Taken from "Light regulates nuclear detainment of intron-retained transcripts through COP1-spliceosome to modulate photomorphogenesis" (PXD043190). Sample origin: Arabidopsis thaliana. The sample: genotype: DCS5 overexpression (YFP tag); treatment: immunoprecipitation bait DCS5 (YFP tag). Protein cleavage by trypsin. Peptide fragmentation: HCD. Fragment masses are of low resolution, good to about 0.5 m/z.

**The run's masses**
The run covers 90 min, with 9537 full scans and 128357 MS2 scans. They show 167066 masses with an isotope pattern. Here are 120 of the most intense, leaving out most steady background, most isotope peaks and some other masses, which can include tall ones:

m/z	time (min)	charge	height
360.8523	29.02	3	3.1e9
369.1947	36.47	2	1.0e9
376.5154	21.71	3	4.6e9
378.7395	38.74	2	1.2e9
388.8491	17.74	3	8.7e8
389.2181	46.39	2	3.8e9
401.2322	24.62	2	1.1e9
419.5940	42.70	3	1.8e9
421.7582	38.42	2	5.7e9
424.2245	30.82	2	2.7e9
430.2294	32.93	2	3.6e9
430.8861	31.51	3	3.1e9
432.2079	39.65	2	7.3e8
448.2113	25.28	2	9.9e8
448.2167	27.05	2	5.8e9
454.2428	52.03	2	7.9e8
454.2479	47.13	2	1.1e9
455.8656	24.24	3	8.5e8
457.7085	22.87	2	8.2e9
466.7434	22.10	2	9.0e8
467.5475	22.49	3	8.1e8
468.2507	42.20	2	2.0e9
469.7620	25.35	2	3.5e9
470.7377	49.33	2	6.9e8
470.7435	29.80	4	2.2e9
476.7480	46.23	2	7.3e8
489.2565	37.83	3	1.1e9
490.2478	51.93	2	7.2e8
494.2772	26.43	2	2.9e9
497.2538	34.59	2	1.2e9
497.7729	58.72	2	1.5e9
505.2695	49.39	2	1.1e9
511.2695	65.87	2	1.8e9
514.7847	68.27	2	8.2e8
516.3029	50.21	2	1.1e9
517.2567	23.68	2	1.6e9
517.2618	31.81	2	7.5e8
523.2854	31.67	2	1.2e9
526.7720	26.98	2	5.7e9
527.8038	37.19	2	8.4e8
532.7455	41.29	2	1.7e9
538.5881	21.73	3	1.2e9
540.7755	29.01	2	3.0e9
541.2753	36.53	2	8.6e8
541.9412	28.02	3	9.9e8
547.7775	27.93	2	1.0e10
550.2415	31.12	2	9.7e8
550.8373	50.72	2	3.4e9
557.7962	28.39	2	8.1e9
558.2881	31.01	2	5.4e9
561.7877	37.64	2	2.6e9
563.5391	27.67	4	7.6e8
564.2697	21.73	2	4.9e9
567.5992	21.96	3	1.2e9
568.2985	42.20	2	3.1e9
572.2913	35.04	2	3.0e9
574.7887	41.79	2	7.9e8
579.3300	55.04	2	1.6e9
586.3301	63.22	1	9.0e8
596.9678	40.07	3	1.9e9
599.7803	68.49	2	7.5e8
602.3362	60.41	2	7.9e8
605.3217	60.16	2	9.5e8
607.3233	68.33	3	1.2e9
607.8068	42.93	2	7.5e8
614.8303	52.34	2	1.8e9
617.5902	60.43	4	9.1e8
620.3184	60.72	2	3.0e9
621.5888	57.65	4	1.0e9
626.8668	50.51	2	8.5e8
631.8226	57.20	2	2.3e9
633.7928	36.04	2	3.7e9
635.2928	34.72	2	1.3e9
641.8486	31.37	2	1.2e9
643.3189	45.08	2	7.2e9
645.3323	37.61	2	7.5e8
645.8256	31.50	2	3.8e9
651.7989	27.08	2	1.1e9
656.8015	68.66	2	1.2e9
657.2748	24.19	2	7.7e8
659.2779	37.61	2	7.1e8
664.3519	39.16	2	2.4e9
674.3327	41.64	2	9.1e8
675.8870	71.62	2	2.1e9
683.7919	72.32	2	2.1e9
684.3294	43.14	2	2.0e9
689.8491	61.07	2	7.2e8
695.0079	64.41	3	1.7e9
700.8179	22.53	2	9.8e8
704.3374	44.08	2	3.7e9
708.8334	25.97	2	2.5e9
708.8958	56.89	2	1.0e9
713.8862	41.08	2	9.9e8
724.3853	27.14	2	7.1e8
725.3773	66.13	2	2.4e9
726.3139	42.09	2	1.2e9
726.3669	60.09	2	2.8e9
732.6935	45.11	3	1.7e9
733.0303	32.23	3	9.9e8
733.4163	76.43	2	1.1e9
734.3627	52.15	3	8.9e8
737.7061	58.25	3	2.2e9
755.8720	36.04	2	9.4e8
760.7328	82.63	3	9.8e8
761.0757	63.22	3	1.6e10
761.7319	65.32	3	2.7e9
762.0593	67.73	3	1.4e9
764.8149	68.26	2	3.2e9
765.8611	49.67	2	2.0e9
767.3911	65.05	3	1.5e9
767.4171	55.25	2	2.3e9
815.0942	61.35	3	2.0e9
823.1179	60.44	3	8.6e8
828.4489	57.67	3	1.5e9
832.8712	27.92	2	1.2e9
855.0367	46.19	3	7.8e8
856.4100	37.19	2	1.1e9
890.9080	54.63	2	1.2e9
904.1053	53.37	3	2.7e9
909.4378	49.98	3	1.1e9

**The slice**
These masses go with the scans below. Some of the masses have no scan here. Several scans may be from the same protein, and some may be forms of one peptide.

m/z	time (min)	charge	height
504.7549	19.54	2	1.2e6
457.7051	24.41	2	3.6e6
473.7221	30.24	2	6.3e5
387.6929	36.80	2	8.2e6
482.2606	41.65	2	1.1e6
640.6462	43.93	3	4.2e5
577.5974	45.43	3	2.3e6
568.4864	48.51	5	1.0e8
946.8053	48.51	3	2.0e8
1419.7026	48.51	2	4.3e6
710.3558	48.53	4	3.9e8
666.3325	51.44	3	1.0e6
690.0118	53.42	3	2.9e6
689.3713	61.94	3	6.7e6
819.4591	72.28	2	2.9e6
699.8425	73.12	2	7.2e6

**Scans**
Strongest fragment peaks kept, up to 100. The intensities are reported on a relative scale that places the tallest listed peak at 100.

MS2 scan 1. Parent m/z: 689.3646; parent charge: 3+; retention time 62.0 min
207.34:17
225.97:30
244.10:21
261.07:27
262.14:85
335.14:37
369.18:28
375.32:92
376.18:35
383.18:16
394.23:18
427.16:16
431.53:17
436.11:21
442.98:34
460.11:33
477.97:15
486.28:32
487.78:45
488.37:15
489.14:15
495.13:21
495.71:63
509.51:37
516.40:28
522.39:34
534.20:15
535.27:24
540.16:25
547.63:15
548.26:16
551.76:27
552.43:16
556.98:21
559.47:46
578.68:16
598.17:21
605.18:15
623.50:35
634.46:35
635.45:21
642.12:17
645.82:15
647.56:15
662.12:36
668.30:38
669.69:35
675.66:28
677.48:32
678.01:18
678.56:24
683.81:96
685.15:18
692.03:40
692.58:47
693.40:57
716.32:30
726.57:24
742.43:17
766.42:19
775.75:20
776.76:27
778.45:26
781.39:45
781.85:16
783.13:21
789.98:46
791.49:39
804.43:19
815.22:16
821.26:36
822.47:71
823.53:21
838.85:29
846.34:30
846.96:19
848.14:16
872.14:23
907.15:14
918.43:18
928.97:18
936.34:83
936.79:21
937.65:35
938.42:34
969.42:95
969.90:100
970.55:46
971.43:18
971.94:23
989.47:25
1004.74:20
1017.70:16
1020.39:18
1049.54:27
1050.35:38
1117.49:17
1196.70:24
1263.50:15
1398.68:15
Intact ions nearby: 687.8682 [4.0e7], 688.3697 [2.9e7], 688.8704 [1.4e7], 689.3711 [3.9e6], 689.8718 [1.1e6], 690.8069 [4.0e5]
Matched peaks: 262.14 y2; 375.32 y3; 488.37 y4; 821.26 y7; 936.34 y8; 1049.54 y9; 1196.70 y10; 642.12 y11++; 1398.68 y12; 969.90 y18++; 225.97 b2; 427.16 b5; 540.16 b6; 668.30 b7; 436.11 b9++; 623.50 b12++; 716.32 b14++; 789.98 b15++; 846.34 b16++; 918.43 y8-H2O; 509.51 b10++ or y13+++
Best match: KPGGSLKDSFLDEGFILDK (99%)
Source protein: T-complex protein 1 subunit beta (CCT2, Q940P8)

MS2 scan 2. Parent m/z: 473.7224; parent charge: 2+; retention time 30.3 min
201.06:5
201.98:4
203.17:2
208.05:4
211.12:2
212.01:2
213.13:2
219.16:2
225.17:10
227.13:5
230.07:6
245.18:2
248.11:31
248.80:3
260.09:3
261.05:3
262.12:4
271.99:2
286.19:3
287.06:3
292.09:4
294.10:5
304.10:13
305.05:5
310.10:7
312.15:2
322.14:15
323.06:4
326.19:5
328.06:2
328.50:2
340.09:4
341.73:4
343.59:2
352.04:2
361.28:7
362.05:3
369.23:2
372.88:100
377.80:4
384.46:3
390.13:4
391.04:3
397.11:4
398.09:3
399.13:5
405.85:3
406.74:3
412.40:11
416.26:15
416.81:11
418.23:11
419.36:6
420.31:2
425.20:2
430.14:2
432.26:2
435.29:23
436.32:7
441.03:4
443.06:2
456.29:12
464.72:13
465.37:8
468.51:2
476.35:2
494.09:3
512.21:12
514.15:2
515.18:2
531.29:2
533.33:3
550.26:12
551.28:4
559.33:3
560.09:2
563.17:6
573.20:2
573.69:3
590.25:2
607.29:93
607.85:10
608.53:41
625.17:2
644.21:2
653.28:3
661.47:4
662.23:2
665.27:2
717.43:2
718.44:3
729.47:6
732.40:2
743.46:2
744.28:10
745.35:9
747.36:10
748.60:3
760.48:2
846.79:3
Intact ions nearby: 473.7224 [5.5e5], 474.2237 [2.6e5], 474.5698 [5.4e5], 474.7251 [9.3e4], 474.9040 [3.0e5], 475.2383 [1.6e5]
Matched peaks: 322.14 y2; 435.29 y3; 550.26 y4; 607.29 y5; 744.28 y6; 372.88 y6++; 416.26 y7++; 340.09 b3; 397.11 b4; 512.21 b5; 418.23 y3-NH3; 590.25 y5-NH3; 494.09 b5-H2O; 312.15 a3; 304.10 y2-H2O or y5++; 464.72 parent-H2O++; 436.32 y3 13C; 551.28 y4 13C
Best match: DSHGDIFR (99%)
Source protein: Methylmalonate-semialdehyde dehydrogenase [acylating], mitochondrial (ALDH6B2, Q0WM29)

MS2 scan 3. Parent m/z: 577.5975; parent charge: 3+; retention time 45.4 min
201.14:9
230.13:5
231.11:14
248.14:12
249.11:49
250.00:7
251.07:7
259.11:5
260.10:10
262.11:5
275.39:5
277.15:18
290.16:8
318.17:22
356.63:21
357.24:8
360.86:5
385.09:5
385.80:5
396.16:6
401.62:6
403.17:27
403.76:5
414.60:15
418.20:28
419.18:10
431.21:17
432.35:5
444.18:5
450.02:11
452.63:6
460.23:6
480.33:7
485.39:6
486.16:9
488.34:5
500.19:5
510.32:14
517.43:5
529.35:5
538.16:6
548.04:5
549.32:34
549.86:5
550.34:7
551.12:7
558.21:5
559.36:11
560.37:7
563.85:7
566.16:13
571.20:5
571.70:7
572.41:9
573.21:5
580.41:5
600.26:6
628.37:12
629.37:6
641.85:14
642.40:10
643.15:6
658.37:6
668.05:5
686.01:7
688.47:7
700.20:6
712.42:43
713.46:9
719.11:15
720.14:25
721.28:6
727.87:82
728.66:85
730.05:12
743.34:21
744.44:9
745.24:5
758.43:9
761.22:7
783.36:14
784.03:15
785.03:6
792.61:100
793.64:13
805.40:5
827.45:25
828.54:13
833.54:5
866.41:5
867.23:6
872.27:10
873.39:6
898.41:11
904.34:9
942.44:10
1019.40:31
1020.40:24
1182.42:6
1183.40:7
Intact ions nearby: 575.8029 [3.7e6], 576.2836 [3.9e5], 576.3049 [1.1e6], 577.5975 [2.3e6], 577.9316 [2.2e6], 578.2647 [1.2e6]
Matched peaks: 290.16 y2; 418.20 y3; 549.32 y4; 712.42 y5; 827.45 y6; 898.41 y7; 450.02 y7++; 563.85 y9++; 641.85 y10++; 727.87 y12++; 792.61 y13++; 277.15 b2; 720.14 b6; 833.54 b7; 904.34 b8; 1019.40 b9; 510.32 b9++; 1182.42 b10; 259.11 b2-H2O; 431.21 b4-H2O; 249.11 a2; 419.18 y3 13C; 432.35 b4-H2O 13C; 713.46 y5 13C; 828.54 y6 13C; 1020.40 b9 13C
Best match: FEGDRDLADYMKDR (99%)
Source protein: Serine/threonine-protein kinase STN8, chloroplastic (STN8, Q9LZV4)

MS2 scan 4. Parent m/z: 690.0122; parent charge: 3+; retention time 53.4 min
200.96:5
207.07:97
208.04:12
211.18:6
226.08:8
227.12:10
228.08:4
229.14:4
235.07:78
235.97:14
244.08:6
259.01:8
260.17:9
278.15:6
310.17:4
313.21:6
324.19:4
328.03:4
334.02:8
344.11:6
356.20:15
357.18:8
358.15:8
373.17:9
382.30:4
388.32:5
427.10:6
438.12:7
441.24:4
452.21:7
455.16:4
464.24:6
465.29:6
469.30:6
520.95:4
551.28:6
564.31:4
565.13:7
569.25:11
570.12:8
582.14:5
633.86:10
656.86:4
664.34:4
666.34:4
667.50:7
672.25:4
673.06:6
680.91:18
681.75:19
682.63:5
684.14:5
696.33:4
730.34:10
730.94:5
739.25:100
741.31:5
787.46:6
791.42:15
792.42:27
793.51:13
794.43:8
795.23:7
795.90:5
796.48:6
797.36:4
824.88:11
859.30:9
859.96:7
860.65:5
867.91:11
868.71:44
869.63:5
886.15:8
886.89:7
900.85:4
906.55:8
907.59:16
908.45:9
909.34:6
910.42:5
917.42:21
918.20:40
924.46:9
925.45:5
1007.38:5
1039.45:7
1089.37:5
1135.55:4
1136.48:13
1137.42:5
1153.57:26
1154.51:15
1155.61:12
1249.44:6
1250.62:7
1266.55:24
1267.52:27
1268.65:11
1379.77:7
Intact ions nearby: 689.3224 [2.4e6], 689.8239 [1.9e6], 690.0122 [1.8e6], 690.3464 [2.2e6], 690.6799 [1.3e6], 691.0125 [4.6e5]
Matched peaks: 260.17 y2; 388.32 y3; 666.34 y5; 924.46 y7; 1039.45 y8; 1153.57 y9; 1266.55 y10; 633.86 y10++; 1379.77 y11; 739.25 y12++; 795.90 y13++; 824.88 y14++; 867.91 y15++; 917.42 y16++; 235.07 b2; 334.02 b3; 1136.48 y9-NH3; 672.25 b7-NH3; 207.07 a2; 730.34 y12-NH3++ or y12-H2O++; 925.45 y7 13C; 1137.42 y9-NH3 13C; 1154.51 y9 13C
Best match: AYVSGNPILNDEEYDKLK (99%)
Source protein: PGR5-like protein 1A, chloroplastic (PGRL1A, Q8H112)

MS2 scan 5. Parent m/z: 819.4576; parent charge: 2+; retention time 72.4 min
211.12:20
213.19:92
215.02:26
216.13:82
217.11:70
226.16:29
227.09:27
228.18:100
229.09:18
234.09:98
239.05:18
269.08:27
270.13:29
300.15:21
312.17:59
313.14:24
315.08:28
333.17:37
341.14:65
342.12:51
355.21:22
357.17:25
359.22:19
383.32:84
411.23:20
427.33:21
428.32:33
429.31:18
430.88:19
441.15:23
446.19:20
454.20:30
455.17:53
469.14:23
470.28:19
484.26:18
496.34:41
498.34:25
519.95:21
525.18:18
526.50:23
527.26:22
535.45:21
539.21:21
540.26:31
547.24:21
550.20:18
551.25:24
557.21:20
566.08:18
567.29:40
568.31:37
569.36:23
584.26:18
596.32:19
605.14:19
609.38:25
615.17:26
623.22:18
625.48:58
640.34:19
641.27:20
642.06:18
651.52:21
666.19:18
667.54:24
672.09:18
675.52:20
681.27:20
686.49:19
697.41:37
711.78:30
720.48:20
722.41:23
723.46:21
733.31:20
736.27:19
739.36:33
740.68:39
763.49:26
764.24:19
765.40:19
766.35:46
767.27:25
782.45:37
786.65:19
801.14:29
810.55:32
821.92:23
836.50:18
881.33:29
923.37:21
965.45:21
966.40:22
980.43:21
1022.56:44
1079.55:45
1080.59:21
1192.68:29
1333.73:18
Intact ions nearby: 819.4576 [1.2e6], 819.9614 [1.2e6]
Matched peaks: 234.09 y2; 333.17 y3; 446.19 y4; 213.19 b2; 312.17 b3; 383.32 b4; 496.34 b5; 625.48 b6; 739.36 b7; 836.50 b8; 1079.55 b10; 1192.68 b11; 722.41 b7-NH3; 355.21 a4; 810.55 parent-H2O++; 1080.59 b10 13C
Best match: VIVAIENPQDIIVQS (99%)
Source protein: Small ribosomal subunit protein uS2z (RPSaA, Q08682)

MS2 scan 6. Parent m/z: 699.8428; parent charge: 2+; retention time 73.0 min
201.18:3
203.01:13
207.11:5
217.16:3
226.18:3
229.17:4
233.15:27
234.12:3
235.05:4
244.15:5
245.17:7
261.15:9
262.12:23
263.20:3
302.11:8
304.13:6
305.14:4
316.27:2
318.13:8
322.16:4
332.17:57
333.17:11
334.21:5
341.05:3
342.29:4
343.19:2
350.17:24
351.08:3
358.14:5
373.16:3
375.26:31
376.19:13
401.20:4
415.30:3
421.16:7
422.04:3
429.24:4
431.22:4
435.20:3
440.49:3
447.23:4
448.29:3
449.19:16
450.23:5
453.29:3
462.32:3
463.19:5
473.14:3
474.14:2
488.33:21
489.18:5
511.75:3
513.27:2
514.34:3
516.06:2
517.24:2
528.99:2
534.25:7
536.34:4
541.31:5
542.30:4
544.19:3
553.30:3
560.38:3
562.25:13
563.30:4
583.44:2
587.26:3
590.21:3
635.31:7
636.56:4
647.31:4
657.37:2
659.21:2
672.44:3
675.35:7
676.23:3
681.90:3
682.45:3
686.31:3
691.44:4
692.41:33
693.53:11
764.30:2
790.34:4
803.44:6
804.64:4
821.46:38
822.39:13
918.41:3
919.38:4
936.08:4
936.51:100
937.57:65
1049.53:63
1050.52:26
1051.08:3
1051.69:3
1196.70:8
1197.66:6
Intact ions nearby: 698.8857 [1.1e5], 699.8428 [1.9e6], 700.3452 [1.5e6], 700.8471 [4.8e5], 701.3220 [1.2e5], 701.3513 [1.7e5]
Compared with scan 1, the neutral mass is about 667.40 Da lighter. Recurring here: that scan's y2, y3, y4, y7, y8, y9 and y10.
Matched peaks: 262.12 y2; 375.26 y3; 488.33 y4; 635.31 y5; 692.41 y6; 821.46 y7; 936.51 y8; 1049.53 y9; 1196.70 y10; 203.01 b2; 350.17 b3; 463.19 b4; 764.30 b7; 244.15 y2-H2O; 245.17 y2-NH3; 675.35 y6-NH3; 803.44 y7-H2O; 332.17 b3-H2O; 322.16 a3; 435.20 a4; 351.08 b3 13C; 489.18 y4 13C; 676.23 y6-NH3 13C; 693.53 y6 13C; 822.39 y7 13C; 937.57 y8 13C; 1050.52 y9 13C; 1197.66 y10 13C
Best match: DSFLDEGFILDK (99%)
Source protein: T-complex protein 1 subunit beta (CCT2, Q940P8)

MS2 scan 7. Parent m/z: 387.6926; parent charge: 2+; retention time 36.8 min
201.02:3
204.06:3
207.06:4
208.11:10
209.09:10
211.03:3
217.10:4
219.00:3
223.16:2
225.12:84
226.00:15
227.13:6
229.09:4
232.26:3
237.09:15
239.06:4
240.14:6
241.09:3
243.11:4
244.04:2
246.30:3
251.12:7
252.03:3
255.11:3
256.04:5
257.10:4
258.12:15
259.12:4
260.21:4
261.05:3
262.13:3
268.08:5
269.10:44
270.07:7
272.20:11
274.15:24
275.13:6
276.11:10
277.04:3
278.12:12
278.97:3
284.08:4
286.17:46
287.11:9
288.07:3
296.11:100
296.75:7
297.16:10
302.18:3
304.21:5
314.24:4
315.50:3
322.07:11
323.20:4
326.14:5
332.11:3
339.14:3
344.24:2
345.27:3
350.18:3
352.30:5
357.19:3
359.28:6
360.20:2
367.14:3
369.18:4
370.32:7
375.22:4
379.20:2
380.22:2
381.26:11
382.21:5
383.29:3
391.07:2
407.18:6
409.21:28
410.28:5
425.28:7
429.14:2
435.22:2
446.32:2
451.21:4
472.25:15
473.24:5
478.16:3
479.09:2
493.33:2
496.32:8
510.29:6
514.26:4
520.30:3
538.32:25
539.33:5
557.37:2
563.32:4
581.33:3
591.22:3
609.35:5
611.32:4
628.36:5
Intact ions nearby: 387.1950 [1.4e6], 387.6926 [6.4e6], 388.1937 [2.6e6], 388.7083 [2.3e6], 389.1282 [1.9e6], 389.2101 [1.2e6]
Matched peaks: 237.09 y2; 225.12 b2; 296.11 b3; 409.21 b4; 538.32 b5; 609.35 b6; 207.06 b2-H2O; 208.11 b2-NH3; 278.12 b3-H2O; 381.26 a4; 410.28 b4 13C; 539.33 b5 13C
Best match: SHAIEAF (95%)
Source protein: T-complex protein 1 subunit beta (CCT2, Q940P8)

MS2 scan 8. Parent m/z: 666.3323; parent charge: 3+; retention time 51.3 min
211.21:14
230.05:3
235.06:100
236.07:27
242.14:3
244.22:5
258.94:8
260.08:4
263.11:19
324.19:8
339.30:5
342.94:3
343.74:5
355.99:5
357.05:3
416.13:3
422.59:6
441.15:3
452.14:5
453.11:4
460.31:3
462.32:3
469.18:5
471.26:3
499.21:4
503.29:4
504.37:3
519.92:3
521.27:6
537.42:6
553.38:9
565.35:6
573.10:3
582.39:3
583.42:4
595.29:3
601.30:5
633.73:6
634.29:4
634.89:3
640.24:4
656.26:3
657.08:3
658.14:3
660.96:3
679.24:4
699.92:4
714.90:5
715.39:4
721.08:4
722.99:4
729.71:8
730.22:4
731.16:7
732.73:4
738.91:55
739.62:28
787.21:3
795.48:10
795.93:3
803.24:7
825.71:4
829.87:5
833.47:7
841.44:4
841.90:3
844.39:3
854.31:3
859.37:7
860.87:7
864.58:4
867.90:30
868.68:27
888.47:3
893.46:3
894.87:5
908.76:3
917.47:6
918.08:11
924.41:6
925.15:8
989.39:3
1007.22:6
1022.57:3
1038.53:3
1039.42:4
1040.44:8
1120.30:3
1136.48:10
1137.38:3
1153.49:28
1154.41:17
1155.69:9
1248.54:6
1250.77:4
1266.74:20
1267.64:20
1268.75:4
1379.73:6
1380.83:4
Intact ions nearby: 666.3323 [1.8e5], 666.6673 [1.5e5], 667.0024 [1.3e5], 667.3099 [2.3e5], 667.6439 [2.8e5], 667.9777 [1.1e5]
Against scan 4, this peptide measures about 71.04 Da lighter. The peaks in common include that scan's y7, y8, y9, y10, y11, y12++, y13++ and y15++. Shifted by that mass: that scan's b3 to 263.11 (b2 here).
Matched peaks: 795.48 y6; 924.41 y7; 1039.42 y8; 1153.49 y9; 1266.74 y10; 1379.73 y11; 738.91 y12++; 795.93 y13++; 867.90 y15++; 263.11 b2; 521.27 b5; 844.39 b8; 1136.48 y9-NH3; 235.06 a2; 1137.38 y9-NH3 13C; 1154.41 y9 13C; 1267.64 y10 13C; 1380.83 y11 13C
Best match: YVSGNPILNDEEYDKLK (99%)
Source protein: PGR5-like protein 1A, chloroplastic (PGRL1A, Q8H112)

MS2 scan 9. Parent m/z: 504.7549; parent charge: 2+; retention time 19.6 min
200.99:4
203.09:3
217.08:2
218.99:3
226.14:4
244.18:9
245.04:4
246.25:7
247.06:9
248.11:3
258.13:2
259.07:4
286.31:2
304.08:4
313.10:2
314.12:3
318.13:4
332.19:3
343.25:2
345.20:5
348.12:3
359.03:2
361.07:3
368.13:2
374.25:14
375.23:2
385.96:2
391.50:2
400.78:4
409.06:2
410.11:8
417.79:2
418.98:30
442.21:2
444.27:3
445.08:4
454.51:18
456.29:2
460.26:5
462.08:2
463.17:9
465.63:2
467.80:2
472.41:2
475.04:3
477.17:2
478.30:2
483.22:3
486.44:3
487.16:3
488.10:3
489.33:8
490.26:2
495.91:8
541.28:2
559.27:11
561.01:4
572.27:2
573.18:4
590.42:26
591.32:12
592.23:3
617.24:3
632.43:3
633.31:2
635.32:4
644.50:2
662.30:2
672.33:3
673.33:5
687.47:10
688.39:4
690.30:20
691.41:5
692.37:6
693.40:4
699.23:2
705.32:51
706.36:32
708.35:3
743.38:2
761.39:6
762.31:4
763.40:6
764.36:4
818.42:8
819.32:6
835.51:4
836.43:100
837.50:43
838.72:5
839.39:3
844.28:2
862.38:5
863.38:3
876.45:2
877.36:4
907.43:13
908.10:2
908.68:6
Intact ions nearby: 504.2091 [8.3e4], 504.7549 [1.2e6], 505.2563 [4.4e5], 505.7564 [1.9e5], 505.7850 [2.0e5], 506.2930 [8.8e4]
Matched peaks: 246.25 y2; 374.25 y3; 489.33 y4; 590.42 y5; 705.32 y6; 836.43 y7; 907.43 y8; 454.51 y8++; 304.08 b3; 635.32 b6; 763.40 b7; 862.38 b8; 687.47 y6-H2O; 818.42 y7-H2O; 617.24 b6-H2O; 418.98 b4 or y7++; 495.91 parent-H2O++; 375.23 y3 13C; 490.26 y4 13C; 591.32 y5 13C; 837.50 y7 13C
Best match: TAMDTDKVK (99%)
Source protein: T-complex protein 1 subunit beta (CCT2, Q940P8)

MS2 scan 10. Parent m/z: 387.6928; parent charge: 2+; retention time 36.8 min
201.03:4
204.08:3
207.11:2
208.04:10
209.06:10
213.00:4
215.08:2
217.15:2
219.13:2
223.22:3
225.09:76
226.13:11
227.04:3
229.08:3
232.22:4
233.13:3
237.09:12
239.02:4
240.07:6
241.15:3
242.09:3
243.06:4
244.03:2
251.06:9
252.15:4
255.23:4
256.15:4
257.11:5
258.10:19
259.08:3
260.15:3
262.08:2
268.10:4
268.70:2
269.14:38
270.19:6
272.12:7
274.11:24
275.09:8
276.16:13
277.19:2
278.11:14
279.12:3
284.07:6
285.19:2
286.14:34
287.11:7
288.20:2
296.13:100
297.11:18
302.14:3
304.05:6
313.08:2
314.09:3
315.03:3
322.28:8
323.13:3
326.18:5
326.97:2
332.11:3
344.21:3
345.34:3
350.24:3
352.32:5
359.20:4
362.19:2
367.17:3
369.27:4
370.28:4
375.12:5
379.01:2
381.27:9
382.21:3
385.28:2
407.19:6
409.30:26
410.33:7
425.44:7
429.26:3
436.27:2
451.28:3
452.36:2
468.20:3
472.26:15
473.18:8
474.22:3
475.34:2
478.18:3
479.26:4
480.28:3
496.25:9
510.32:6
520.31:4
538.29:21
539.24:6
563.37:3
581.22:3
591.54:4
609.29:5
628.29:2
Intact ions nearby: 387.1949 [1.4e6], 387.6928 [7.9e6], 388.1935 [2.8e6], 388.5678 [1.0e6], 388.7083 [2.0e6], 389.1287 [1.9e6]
The same precursor as scan 7 and at about the same time. The peaks in common include scan 7's b2, b3, b4, b5, b6 and y2.
Matched peaks: 237.09 y2; 479.26 y4; 225.09 b2; 296.13 b3; 409.30 b4; 538.29 b5; 609.29 b6; 219.13 y2-H2O; 207.11 b2-H2O; 278.11 b3-H2O; 268.10 a3; 410.33 b4 13C; 539.24 b5 13C
Best match: SHAIEAF (95%)
Source protein: T-complex protein 1 subunit beta (CCT2, Q940P8)

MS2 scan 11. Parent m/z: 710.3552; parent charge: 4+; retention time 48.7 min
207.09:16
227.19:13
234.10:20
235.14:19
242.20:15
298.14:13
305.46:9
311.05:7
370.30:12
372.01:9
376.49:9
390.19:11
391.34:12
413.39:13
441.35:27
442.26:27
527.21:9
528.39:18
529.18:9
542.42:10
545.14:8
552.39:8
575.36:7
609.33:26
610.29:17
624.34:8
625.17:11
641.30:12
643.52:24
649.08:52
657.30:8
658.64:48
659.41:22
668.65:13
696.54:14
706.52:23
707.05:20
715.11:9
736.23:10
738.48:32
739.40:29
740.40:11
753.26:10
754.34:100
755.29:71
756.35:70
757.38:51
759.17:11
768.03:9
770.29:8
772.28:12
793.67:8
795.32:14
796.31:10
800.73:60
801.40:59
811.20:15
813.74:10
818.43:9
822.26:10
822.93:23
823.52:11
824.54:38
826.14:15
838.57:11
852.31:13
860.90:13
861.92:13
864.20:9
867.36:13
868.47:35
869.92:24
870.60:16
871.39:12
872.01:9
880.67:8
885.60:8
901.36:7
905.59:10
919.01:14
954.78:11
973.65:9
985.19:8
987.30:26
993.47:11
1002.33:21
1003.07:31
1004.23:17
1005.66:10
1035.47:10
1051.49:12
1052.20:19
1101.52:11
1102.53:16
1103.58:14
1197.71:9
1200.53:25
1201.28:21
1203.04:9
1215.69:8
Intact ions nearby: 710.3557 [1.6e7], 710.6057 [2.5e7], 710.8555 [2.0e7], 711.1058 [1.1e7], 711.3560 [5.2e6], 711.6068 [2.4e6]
Matched peaks: 234.10 y2; 528.39 y4; 657.30 y5; 754.34 y6; 867.36 y7; 1101.52 y9; 1215.69 y10; 793.67 y13++; 822.26 y14++; 880.67 y24+++; 370.30 b4; 441.35 b5; 609.33 b7; 305.46 b7++; 738.48 b8
Best match: KAGLAPAEVDEDGKEINPHIPEYMSK (90%)
Source protein: Pre-mRNA-splicing factor SLU7-B (SMP2, O23174)

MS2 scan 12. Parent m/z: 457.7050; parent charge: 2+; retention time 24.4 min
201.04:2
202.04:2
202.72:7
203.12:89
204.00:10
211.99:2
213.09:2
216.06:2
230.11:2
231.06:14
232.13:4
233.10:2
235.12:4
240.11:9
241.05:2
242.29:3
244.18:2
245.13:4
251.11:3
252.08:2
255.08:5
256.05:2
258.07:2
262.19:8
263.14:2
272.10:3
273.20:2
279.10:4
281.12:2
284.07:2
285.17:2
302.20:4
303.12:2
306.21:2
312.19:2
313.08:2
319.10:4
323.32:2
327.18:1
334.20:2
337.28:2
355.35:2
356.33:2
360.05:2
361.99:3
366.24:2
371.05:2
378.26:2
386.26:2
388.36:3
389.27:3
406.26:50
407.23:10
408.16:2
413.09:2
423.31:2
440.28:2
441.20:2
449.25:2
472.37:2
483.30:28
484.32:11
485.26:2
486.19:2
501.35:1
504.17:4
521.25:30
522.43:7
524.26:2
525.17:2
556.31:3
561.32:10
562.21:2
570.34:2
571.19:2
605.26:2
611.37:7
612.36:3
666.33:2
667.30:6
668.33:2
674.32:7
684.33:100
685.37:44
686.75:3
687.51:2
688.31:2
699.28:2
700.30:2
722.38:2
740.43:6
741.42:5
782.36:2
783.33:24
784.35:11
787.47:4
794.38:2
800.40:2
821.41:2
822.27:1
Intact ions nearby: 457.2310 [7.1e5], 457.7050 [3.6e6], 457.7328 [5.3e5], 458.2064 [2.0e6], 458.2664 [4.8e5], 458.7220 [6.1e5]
Matched peaks: 262.19 y2; 406.26 y4; 521.25 y5; 684.33 y6; 783.33 y7; 231.06 b2; 740.43 b7; 244.18 y2-H2O; 245.13 y2-NH3; 302.20 y3-NH3; 389.27 y4-NH3; 666.33 y6-H2O; 667.30 y6-NH3; 203.12 a2; 407.23 y4 13C; 522.43 y5 13C; 668.33 y6-NH3 13C; 685.37 y6 13C; 784.35 y7 13C
Best match: MVYDSGSR (99%)
Source protein: PGR5-like protein 1A, chloroplastic (PGRL1A, Q8H112) (or a close relative)

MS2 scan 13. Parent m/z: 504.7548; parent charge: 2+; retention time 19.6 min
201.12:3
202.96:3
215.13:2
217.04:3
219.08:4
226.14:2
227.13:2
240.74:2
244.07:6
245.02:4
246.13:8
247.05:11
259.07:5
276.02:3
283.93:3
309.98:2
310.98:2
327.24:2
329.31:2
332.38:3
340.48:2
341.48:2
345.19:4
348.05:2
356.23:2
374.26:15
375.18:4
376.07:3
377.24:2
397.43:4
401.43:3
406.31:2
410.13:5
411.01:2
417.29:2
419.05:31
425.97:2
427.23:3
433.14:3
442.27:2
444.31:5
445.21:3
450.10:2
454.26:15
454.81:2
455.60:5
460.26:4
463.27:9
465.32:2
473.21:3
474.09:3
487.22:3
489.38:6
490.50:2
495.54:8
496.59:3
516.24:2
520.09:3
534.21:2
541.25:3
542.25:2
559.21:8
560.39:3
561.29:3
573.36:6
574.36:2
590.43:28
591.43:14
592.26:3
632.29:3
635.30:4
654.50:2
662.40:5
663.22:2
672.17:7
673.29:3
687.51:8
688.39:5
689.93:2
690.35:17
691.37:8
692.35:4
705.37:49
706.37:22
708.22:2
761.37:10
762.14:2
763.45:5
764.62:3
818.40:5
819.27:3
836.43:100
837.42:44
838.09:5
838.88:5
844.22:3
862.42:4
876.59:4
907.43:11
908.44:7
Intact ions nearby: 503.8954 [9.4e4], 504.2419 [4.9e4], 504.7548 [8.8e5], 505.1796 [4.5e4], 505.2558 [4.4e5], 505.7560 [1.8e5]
The same precursor as scan 9 and at about the same time. Shared peaks include scan 9's y2, y3, y4, y5, y6, y7, y8 and y8++.
Matched peaks: 246.13 y2; 374.26 y3; 489.38 y4; 590.43 y5; 705.37 y6; 836.43 y7; 907.43 y8; 454.26 y8++; 635.30 b6; 862.42 b8; 573.36 y5-NH3; 818.40 y7-H2O; 419.05 b4 or y7++; 495.54 parent-H2O++; 375.18 y3 13C; 490.50 y4 13C; 574.36 y5-NH3 13C; 591.43 y5 13C; 706.37 y6 13C; 819.27 y7-H2O 13C; 837.42 y7 13C; 908.44 y8 13C
Best match: TAMDTDKVK (99%)
Source protein: T-complex protein 1 subunit beta (CCT2, Q940P8)

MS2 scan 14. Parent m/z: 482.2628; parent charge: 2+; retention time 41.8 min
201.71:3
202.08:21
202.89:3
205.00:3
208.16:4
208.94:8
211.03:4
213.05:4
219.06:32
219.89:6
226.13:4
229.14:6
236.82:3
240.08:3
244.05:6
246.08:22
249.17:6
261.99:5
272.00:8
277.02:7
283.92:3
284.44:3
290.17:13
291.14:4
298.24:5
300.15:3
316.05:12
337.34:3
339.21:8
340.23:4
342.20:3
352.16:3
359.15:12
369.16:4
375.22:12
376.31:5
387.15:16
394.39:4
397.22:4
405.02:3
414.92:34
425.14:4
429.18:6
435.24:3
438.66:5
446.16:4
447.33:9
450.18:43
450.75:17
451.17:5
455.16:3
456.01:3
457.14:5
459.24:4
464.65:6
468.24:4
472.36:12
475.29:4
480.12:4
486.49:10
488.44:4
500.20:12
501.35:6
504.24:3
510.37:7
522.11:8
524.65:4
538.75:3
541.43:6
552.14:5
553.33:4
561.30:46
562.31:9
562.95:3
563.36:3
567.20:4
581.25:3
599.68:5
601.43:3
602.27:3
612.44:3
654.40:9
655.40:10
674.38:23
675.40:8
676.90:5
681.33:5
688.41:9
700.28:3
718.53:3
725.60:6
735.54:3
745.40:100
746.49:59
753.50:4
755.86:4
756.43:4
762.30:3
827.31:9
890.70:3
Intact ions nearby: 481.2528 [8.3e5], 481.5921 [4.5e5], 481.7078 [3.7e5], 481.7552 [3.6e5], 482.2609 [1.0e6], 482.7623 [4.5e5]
Matched peaks: 246.08 y2; 359.15 y3; 561.30 y5; 674.38 y6; 745.40 y7; 219.06 b2; 290.17 b3; 342.20 y3-NH3; 272.00 b3-H2O; 700.28 b7-H2O; 375.22 a4; 562.31 y5 13C; 675.40 y6 13C; 746.49 y7 13C
Best match: AM[+15.9949]AISDLVK (95%)
Source protein: T-complex protein 1 subunit beta (CCT2, Q940P8)

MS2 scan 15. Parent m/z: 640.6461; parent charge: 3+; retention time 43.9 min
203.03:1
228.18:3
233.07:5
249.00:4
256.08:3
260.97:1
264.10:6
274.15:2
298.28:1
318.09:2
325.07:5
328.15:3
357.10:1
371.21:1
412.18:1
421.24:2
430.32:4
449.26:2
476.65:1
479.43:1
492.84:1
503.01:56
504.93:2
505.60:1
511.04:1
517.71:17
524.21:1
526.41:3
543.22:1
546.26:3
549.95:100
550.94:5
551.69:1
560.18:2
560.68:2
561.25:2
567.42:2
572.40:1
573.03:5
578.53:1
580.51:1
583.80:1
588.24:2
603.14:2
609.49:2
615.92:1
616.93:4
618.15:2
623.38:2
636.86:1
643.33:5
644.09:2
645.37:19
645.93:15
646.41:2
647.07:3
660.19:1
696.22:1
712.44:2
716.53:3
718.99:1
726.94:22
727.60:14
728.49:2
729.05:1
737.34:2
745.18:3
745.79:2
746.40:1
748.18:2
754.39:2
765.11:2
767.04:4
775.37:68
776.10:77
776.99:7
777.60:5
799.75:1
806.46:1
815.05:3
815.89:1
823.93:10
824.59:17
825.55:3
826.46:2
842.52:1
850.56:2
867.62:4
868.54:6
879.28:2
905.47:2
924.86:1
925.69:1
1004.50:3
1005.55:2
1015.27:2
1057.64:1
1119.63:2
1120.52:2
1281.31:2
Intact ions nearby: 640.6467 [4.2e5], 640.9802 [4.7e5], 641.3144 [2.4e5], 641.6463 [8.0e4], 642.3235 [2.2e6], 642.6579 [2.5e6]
Matched peaks: 430.32 y4; 643.33 y6; 1004.50 y9; 503.01 y9++; 645.37 y12++; 726.94 y13++; 775.37 y14++; 517.71 y14+++; 823.93 y15++; 549.95 y15+++; 867.62 y16++; 274.15 b3; 745.79 b14++; 256.08 b3-H2O; 1005.55 y9 13C
Best match: ADSPPYGIDYPTGRPTGR (99%)
Source protein: GDSL esterase/lipase At4g28780 (At4g28780, Q9SVU5)

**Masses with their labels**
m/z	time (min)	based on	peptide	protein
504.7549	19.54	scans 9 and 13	TAMDTDKVK	CCT2
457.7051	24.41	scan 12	MVYDSGSR	PGRL1A (or a close relative)
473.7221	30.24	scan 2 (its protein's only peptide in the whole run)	DSHGDIFR	ALDH6B2 (rests on one peptide)
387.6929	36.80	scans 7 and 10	SHAIEAF	CCT2
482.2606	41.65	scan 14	AM[+15.9949]AISDLVK	CCT2
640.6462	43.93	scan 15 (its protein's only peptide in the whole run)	ADSPPYGIDYPTGRPTGR	At4g28780 (rests on one peptide)
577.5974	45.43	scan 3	FEGDRDLADYMKDR	STN8
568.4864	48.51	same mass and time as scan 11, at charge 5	KAGLAPAEVDEDGKEINPHIPEYMSK	SMP2
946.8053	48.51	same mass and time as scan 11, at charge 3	KAGLAPAEVDEDGKEINPHIPEYMSK	SMP2
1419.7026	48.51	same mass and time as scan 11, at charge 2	KAGLAPAEVDEDGKEINPHIPEYMSK	SMP2
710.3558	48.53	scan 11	KAGLAPAEVDEDGKEINPHIPEYMSK	SMP2
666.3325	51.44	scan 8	YVSGNPILNDEEYDKLK	PGRL1A
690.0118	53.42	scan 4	AYVSGNPILNDEEYDKLK	PGRL1A
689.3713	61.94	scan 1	KPGGSLKDSFLDEGFILDK	CCT2
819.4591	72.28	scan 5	VIVAIENPQDIIVQS	RPSaA
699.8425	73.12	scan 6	DSFLDEGFILDK	CCT2

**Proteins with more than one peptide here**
- Scans 1, 6, 7, 9, 10, 13 and 14: 5 peptides of T-complex protein 1 subunit beta (CCT2, Q940P8). These scans cover residues 27-35, 199-217, 237-245 and 428-434 of its 527 residues.
- Scans 4, 8 and 12: 3 peptides of PGR5-like protein 1A, chloroplastic (PGRL1A, Q8H112). These scans cover residues 149-166 and 307-314 of its 324 residues. 1 of the peptides could also come from a close relative.